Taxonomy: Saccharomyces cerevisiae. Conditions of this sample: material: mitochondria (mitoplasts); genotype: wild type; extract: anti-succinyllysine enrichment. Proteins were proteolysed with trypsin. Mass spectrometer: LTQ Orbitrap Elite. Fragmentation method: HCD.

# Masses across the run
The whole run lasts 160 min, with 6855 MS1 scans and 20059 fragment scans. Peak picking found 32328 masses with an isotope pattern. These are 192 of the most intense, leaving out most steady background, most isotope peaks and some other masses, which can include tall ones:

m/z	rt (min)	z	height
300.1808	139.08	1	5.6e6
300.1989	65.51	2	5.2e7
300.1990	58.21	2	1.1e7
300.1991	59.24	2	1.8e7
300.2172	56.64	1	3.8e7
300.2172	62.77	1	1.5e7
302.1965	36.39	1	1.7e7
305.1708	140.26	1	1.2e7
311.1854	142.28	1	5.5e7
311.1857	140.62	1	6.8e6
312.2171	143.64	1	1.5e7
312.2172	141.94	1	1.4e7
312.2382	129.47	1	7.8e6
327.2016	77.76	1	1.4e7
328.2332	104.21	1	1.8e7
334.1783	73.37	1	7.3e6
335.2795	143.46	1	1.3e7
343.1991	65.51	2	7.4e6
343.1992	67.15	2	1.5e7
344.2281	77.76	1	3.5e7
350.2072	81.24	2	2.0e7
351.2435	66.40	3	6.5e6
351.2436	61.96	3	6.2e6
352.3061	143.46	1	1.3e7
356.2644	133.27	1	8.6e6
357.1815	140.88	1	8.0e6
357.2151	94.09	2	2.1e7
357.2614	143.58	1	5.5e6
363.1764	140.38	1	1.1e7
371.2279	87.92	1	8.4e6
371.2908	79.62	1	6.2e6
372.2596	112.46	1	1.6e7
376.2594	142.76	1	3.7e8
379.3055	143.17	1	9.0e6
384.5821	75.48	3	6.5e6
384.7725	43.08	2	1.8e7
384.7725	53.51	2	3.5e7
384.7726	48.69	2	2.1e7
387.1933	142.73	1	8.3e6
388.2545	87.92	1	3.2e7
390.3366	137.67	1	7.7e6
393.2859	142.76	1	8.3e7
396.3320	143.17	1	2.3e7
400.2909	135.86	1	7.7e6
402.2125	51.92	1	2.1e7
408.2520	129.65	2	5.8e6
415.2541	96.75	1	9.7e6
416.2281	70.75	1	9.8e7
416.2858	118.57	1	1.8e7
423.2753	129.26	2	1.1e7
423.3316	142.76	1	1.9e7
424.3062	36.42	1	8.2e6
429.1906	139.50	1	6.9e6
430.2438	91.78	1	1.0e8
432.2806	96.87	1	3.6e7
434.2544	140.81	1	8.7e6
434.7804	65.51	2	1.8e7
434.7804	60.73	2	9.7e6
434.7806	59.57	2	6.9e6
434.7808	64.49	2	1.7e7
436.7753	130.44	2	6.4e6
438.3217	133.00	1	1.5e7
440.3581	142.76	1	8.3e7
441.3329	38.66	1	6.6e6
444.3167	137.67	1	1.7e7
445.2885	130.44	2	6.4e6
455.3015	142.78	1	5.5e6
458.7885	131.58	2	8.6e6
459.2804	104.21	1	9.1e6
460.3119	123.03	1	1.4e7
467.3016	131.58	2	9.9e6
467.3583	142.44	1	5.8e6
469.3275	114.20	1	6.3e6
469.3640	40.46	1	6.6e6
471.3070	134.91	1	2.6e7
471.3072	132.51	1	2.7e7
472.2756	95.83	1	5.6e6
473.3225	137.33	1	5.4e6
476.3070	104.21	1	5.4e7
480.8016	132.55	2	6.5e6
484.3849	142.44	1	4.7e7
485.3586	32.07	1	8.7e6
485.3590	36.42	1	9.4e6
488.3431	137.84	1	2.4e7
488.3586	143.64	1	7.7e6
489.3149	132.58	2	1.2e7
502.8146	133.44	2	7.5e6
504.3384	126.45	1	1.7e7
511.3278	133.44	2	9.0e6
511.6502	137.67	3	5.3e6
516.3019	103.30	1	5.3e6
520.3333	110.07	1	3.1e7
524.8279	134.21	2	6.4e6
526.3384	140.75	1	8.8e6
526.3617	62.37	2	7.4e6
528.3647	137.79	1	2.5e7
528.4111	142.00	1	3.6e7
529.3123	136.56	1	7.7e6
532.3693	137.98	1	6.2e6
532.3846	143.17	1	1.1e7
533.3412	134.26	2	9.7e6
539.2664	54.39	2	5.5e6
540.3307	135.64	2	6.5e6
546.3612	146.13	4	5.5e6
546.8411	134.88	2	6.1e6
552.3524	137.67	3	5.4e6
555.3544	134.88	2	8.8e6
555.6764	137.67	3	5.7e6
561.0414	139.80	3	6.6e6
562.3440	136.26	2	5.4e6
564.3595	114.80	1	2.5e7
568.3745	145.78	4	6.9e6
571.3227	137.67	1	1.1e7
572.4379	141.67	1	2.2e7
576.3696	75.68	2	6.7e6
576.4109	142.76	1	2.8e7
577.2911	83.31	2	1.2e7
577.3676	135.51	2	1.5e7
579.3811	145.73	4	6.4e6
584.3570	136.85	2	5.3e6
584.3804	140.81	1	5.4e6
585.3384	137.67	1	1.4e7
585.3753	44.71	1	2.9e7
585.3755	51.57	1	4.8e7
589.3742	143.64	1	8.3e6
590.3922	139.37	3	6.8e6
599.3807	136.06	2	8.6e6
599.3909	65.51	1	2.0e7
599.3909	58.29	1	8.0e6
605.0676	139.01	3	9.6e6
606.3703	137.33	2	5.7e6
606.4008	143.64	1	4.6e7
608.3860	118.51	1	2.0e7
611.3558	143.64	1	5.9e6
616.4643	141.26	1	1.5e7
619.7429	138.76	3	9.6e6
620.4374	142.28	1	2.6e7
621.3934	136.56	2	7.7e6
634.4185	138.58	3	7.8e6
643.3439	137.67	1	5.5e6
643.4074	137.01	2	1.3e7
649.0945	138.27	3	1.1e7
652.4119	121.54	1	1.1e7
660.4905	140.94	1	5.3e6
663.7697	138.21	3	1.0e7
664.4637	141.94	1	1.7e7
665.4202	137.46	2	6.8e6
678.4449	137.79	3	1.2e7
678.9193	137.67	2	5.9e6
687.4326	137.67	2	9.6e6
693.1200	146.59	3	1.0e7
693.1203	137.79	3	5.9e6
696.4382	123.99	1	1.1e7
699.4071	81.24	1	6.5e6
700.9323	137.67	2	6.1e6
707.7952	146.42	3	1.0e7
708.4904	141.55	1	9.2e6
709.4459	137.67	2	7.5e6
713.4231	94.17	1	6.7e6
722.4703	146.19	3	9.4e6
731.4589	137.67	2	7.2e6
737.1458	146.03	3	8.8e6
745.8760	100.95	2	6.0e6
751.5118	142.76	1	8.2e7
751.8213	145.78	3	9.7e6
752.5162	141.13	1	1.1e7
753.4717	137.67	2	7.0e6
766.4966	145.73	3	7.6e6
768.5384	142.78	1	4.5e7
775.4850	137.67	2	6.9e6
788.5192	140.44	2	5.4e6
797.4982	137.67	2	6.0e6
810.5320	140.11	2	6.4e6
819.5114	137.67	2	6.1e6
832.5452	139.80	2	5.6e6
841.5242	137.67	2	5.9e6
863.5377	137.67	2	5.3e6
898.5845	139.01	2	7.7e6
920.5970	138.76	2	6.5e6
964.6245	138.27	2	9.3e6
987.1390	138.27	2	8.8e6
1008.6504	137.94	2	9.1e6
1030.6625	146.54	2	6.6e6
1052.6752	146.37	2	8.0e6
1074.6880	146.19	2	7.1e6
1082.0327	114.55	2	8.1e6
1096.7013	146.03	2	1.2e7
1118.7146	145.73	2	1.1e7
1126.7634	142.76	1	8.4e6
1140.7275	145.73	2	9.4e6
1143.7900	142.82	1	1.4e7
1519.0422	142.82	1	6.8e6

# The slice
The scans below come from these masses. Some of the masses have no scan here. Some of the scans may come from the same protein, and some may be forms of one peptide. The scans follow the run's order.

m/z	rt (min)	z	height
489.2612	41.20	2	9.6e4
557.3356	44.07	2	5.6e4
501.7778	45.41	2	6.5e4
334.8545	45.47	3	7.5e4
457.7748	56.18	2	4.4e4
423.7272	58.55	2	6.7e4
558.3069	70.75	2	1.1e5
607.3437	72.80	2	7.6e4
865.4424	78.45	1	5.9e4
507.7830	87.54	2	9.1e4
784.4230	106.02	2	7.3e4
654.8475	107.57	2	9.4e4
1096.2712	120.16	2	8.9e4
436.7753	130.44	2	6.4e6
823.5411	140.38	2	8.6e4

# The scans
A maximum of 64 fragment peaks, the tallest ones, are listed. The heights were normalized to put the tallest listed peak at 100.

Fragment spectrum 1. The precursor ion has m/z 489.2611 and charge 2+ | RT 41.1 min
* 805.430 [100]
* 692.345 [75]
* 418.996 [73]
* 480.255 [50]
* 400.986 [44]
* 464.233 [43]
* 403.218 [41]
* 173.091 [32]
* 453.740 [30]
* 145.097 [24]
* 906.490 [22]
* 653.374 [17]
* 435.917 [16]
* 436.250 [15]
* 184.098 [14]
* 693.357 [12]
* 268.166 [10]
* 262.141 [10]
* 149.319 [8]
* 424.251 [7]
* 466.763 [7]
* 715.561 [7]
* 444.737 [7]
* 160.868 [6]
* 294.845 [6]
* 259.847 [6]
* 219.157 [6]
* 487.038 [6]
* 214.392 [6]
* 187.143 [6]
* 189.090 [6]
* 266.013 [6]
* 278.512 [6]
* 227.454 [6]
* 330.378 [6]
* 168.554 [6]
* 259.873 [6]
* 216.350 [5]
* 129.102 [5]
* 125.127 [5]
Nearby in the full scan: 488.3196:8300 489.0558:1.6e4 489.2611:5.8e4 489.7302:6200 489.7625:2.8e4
Sequence: TALK(succ)TSEK [90%]
Peak labels: y6 (805.430); y5 (692.345); precursor-H2O++ (480.255); y4 (464.233); y6++ (403.218); b2 (173.091); a2 (145.097); b3-H2O (268.166); y1-H2O (129.102)

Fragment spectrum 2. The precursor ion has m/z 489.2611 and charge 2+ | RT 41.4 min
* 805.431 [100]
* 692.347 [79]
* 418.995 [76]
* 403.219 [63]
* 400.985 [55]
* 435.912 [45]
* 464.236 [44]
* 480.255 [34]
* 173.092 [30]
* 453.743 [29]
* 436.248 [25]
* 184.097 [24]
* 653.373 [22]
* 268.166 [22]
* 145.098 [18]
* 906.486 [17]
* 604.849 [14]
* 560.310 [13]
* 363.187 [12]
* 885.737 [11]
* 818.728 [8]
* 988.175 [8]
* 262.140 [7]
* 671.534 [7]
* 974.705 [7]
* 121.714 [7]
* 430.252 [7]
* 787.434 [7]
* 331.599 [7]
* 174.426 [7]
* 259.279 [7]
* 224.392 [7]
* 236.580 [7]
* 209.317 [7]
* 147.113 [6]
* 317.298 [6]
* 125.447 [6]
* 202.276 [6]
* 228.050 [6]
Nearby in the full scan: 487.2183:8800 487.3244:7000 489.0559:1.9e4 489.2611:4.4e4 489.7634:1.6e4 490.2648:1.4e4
Same precursor as scan 1 and at about the same time. The peaks in common include that scan's b2, y4, y5, y6 and y6++.
Sequence: TALK(succ)TSEK [98%]
Peak labels: y6 (805.431); y5 (692.347); y6++ (403.219); y4 (464.236); precursor-H2O++ (480.255); b2 (173.092); b3-H2O (268.166); a2 (145.098); y3 (363.187); y1 (147.113)

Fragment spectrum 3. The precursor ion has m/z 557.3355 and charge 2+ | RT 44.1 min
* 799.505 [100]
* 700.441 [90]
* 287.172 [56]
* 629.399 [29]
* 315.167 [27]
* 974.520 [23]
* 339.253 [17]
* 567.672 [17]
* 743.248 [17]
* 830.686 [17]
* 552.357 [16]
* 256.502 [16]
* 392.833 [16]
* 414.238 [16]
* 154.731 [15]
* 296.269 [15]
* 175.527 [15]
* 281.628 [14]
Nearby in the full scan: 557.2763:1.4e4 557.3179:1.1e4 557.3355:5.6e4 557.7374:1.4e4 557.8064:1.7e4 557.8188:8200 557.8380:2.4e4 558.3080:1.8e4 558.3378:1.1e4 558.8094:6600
Sequence: GSGIVASPAVKK [90%]
Peak labels: y8 (799.505); y7 (700.441); a4 (287.172); y6 (629.399); b4 (315.167); b5 (414.238)

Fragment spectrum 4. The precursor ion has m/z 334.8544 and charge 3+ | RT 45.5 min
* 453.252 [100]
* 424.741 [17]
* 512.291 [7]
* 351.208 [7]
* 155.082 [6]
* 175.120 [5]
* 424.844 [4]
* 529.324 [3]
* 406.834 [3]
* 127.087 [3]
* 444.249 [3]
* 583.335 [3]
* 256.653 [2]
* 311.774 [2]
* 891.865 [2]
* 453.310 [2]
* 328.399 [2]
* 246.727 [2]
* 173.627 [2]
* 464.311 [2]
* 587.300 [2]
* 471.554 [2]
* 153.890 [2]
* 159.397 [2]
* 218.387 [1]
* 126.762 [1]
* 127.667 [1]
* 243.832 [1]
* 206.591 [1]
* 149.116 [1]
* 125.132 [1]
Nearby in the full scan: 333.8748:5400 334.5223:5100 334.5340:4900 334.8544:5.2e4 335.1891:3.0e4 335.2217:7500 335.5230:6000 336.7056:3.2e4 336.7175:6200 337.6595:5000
Sequence: PGFTAPTRR [99%]
Peak labels: y8++ (453.252); y7++ (424.741); y4-NH3 (512.291); y6++ (351.208); b2 (155.082); y1 (175.120); y4 (529.324); a2 (127.087); y8-H2O++ (444.249); y5-NH3 (583.335); y4-NH3++ (256.653)

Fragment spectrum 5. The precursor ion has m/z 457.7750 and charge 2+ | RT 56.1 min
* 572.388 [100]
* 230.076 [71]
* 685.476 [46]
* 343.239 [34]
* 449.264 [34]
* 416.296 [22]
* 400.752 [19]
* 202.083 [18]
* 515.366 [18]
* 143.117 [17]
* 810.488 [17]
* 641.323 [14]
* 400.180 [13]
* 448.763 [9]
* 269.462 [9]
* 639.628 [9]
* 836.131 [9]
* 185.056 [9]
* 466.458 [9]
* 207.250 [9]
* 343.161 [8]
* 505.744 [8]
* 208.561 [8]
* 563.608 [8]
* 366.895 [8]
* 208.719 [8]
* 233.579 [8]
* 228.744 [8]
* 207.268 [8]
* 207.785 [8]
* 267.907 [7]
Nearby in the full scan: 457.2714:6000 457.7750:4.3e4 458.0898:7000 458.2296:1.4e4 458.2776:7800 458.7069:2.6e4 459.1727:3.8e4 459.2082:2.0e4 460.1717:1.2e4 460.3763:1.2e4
Sequence: NDLGVLKR [99%]
Peak labels: y5 (572.388); b2 (230.076); y6 (685.476); y6++ (343.239); precursor-NH3++ (449.264); y3 (416.296); y7++ (400.752); a2 (202.083); y4 (515.366); b4 (400.180); precursor-H2O++ (448.763); b3 (343.161)

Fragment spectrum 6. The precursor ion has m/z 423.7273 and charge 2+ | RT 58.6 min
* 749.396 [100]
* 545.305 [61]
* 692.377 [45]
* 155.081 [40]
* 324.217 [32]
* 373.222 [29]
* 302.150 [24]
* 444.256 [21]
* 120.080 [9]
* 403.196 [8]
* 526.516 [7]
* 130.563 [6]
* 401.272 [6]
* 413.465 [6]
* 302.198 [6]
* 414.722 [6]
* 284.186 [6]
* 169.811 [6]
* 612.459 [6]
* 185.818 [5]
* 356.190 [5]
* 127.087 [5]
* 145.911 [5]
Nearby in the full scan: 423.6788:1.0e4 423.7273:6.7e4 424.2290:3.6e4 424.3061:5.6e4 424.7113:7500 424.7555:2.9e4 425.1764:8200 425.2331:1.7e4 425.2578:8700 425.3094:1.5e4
Sequence: PGFTAPTR [99%]
Peak labels: y7 (749.396); y5 (545.305); y6 (692.377); b2 (155.081); y3 (373.222); b3 (302.150); y4 (444.256); imm. F (120.080); b4 (403.196); precursor-H2O++ (414.722); y3-NH3 (356.190); a2 (127.087)

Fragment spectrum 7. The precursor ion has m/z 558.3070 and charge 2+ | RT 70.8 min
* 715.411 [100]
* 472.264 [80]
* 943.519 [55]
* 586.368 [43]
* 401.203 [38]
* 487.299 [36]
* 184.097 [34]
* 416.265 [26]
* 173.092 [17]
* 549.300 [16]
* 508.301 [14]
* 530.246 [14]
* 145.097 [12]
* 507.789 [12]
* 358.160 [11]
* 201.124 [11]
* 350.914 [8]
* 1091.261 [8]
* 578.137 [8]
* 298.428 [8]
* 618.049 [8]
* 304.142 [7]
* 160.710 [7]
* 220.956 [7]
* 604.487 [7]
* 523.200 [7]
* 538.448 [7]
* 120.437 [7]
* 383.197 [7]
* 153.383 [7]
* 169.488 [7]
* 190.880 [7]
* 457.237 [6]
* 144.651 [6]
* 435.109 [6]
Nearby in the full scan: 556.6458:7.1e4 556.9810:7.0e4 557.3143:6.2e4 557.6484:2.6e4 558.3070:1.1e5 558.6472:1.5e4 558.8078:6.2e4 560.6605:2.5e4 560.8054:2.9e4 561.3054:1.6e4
Sequence: TAK(succ)EVAGAIR [99%]
Peak labels: y7 (715.411); y8++ (472.264); y8 (943.519); y6 (586.368); b3 (401.203); y5 (487.299); y4 (416.265); b2 (173.092); precursor-H2O++ (549.300); b4 (530.246); a2 (145.097); internal-K(succ)E (358.160); b3-H2O (383.197)

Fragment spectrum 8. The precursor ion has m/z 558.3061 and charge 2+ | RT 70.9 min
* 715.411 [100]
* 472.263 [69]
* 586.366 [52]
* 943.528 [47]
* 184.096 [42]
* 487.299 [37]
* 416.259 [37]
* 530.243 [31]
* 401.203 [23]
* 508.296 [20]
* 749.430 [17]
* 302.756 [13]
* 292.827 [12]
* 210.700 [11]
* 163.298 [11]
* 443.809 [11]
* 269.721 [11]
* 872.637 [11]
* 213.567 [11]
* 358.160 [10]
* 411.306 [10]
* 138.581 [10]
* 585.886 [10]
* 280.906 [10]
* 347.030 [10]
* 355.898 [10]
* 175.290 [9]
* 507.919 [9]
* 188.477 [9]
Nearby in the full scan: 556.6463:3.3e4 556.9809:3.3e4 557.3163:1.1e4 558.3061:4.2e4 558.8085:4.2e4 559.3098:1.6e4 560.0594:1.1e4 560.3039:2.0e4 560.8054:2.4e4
The same precursor as scan 7 and at about the same time. Recurring here: that scan's b3, b4, y4, y5, y6, y7, y8 and y8++.
Sequence: TAK(succ)EVAGAIR [99%]
Peak labels: y7 (715.411); y8++ (472.263); y6 (586.366); y8 (943.528); y5 (487.299); y4 (416.259); b4 (530.243); b3 (401.203); internal-K(succ)E (358.160)

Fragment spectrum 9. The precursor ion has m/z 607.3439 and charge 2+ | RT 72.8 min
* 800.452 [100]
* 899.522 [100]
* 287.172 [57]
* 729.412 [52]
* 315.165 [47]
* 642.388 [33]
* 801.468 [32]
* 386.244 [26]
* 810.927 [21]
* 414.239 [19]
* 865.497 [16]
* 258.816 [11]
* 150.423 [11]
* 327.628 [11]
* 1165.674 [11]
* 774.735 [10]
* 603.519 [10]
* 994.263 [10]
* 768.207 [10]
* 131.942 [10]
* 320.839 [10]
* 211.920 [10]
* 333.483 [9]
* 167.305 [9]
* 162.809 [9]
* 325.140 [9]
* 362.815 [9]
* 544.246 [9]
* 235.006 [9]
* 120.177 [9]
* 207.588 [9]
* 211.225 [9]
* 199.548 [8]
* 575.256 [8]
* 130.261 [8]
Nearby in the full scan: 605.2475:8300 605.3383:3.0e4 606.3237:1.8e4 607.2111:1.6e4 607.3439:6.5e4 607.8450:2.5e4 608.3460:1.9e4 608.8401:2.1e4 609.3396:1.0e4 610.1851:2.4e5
Compared with scan 3, this peptide measures about 100.02 Da heavier. Shared peaks include that scan's b4 and b5. Moved by the same mass: scan 3's y6 to 729.412, y7 to 800.452, y8 to 899.522.
Sequence: GSGIVASPAVK(succ)K [55%]; else GSGIVASPAVKK(succ) [35%]
The doubt is over which residue is modified.
Peak labels (best match): y7 (800.452); y8 (899.522); a4 (287.172); y6 (729.412); b4 (315.165); y5 (642.388); a5 (386.244); b5 (414.239)

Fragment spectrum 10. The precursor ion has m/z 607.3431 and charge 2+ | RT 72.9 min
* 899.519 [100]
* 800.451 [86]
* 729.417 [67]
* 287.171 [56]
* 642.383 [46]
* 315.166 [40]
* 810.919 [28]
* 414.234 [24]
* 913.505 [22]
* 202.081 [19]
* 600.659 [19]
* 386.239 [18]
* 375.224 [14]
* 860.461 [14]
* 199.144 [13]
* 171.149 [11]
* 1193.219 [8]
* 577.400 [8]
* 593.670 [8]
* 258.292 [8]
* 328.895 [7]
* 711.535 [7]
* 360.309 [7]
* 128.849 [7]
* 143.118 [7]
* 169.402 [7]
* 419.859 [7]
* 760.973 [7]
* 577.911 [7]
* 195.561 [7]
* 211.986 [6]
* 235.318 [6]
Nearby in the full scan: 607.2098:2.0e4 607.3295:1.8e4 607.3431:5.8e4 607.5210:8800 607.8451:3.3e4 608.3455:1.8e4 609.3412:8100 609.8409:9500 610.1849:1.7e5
Against scan 3, this peptide measures about 100.02 Da heavier. The peaks in common include scan 3's b4 and b5. Shifted by that mass: scan 3's y6 to 729.417, y7 to 800.451, y8 to 899.519.
Sequence: GSGIVASPAVK(succ)K [70%]; else GSGIVASPAVKK(succ) [30%]
The doubt is over which residue is modified.
Peak labels (best match): y8 (899.519); y7 (800.451); y6 (729.417); a4 (287.171); y5 (642.383); b4 (315.166); b5 (414.234); b3 (202.081); a5 (386.239); y2 (375.224)

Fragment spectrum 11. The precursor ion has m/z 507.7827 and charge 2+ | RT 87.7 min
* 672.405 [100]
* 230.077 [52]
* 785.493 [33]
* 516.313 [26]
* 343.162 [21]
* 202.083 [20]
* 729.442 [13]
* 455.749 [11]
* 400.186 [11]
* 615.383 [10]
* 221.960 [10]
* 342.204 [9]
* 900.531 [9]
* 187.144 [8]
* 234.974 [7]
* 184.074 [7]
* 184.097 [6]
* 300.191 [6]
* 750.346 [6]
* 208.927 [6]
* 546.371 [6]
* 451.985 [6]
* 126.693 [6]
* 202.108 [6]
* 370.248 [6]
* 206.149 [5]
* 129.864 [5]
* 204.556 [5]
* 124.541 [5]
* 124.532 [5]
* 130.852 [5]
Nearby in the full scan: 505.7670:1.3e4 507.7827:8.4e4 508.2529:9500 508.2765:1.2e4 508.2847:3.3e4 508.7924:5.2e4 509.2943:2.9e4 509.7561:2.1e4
Relative to scan 5, this peptide measures about 100.02 Da heavier. Shared peaks include that scan's b2, b3 and b4. Shifted by that mass: that scan's y3 to 516.313, y4 to 615.383, y5 to 672.405, y6 to 785.493.
Sequence: NDLGVLK(succ)R [99%]
Peak labels: y5 (672.405); b2 (230.077); y6 (785.493); y3 (516.313); b3 (343.162); a2 (202.083); b4 (400.186); y4 (615.383); internal-LK(succ) (342.204); y7 (900.531)

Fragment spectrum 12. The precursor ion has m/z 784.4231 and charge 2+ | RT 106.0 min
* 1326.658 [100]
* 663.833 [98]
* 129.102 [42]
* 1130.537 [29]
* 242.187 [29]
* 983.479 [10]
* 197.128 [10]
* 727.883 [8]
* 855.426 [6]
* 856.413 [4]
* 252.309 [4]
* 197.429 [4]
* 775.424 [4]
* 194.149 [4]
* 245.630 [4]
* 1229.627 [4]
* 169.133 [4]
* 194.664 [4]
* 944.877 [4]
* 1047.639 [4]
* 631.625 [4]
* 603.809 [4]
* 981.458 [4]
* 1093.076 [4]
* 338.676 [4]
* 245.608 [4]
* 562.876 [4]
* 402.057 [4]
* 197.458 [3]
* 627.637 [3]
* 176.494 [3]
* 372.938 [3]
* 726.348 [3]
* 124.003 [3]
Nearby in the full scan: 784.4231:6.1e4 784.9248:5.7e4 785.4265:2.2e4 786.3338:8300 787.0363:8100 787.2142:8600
Sequence: not identified

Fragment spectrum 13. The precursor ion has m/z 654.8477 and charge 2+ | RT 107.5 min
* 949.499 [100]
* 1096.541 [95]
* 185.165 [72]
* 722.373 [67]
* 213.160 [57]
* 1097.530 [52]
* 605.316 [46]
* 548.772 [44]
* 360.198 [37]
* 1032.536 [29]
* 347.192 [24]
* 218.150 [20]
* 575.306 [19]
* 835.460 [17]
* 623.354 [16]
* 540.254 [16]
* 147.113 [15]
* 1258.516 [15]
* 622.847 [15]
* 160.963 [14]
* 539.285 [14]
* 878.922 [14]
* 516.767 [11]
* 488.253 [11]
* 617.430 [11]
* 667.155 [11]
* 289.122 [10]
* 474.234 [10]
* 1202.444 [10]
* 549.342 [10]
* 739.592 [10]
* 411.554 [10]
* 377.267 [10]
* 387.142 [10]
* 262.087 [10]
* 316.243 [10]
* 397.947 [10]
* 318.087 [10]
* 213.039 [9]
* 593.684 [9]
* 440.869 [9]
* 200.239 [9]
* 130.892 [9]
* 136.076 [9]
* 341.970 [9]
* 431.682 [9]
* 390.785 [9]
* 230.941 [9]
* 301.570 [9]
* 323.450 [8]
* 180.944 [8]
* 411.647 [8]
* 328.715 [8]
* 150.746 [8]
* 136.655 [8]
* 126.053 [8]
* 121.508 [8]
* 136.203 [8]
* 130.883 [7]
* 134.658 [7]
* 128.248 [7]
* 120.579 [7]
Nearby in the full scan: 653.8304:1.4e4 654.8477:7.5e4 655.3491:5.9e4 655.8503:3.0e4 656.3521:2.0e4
Sequence: VLM(ox)NLFK(succ)EAK [99%]
Peak labels: y7 (949.499); y8 (1096.541); a2 (185.165); y5 (722.373); b2 (213.160); y9++ (605.316); y8++ (548.772); b3 (360.198); y8-CH4SO (1032.536); y3 (347.192); y2 (218.150); y4 (575.306); y6 (835.460); precursor-CH4SO++ 13C (623.354); y8-NH3++ (540.254); y1 (147.113); precursor-CH4SO++ (622.847); internal-LM(ox)NL (488.253); b4 (474.234); internal-M(ox)N (262.087)

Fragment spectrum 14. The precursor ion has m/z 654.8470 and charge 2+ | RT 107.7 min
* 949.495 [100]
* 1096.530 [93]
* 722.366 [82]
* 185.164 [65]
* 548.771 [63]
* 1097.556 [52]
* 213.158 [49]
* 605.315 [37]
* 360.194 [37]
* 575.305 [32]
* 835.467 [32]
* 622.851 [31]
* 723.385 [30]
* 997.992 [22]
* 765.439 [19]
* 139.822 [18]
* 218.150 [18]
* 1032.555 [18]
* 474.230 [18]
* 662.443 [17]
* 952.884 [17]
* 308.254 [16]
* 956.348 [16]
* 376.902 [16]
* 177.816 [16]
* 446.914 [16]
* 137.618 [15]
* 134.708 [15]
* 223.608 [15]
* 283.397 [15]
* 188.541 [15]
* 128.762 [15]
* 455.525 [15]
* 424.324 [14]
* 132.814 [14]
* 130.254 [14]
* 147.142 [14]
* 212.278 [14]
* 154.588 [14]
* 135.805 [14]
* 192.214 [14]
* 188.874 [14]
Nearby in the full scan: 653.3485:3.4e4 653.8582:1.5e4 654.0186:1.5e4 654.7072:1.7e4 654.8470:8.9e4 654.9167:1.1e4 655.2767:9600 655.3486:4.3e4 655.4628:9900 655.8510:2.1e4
Same precursor as scan 13 and at about the same time. Recurring here: that scan's y2, y4, y5, y6, y7, y8, y8++ and y9++.
Sequence: VLM(ox)NLFK(succ)EAK [65%]; else VLM(ox)NLFKEAK(succ) [30%]
The doubt is over which residue is modified.
Peak labels (best match): y7 (949.495); y8 (1096.530); y5 (722.366); a2 (185.164); y8++ (548.771); b2 (213.158); y9++ (605.315); b3 (360.194); y4 (575.305); y6 (835.467); y2 (218.150); b4 (474.230)

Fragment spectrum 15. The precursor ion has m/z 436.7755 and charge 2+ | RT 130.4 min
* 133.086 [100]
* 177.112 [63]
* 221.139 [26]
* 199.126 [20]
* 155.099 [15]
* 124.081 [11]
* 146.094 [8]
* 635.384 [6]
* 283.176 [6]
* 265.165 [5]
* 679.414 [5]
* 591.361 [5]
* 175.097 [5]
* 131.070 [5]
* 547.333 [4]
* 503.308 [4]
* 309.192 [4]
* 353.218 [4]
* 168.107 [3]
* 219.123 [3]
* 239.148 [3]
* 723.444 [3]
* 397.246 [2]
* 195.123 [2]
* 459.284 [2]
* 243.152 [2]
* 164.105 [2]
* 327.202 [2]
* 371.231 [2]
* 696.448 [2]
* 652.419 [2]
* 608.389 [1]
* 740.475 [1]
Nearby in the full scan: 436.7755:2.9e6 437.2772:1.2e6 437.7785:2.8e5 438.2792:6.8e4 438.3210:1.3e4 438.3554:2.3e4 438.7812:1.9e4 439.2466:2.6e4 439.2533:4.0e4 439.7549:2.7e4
Sequence: unknown

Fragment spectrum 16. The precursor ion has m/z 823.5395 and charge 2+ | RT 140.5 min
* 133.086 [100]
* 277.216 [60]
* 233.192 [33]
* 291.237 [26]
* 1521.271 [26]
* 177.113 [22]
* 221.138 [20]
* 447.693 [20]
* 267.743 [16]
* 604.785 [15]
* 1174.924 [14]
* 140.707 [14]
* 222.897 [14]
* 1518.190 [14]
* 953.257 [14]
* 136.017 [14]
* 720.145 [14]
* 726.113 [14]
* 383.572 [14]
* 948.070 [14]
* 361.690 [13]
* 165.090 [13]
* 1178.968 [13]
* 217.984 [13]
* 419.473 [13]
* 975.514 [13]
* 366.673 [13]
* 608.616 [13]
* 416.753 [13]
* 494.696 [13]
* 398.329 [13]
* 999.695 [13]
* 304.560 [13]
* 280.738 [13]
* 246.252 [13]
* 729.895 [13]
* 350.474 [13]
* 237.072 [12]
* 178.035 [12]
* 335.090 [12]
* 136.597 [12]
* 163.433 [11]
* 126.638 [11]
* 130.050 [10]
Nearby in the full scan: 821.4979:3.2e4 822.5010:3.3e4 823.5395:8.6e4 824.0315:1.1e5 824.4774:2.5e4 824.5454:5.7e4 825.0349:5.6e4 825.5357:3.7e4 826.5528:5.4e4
Sequence: unassigned

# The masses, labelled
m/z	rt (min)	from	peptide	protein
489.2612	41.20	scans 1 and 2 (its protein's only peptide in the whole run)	TALK(succ)TSEK	FUS1 (rests on one peptide)
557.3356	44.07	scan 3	GSGIVASPAVKK	RPS2
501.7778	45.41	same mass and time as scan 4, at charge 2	PGFTAPTRR	ISD11
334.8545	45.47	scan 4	PGFTAPTRR	ISD11
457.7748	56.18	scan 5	NDLGVLKR	ISD11
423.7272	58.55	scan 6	PGFTAPTR	ISD11
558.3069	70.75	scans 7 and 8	TAK(succ)EVAGAIR	RPS2
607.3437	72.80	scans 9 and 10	GSGIVASPAVK(succ)K (site uncertain)	RPS2
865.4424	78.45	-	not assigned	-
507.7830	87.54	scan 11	NDLGVLK(succ)R	ISD11
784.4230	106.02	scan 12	not assigned	-
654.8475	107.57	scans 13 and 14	VLM(ox)NLFK(succ)EAK	ISD11
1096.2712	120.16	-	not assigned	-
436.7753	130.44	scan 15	likely a PEG-type polymer or detergent, in a series with steps of C2H4O	-
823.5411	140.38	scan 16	not assigned	-

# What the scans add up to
- Scans 3, 7, 8, 9 and 10: 2 peptides of Small ribosomal subunit protein uS5 (RPS2, P25443). These scans cover residues 117-126 and 175-186 of its 254 residues.
- Scans 4, 5, 6, 11, 13 and 14: 4 peptides of Protein ISD11 (ISD11, Q6Q560). These scans cover residues 2-10 and 54-71 of its 94 residues.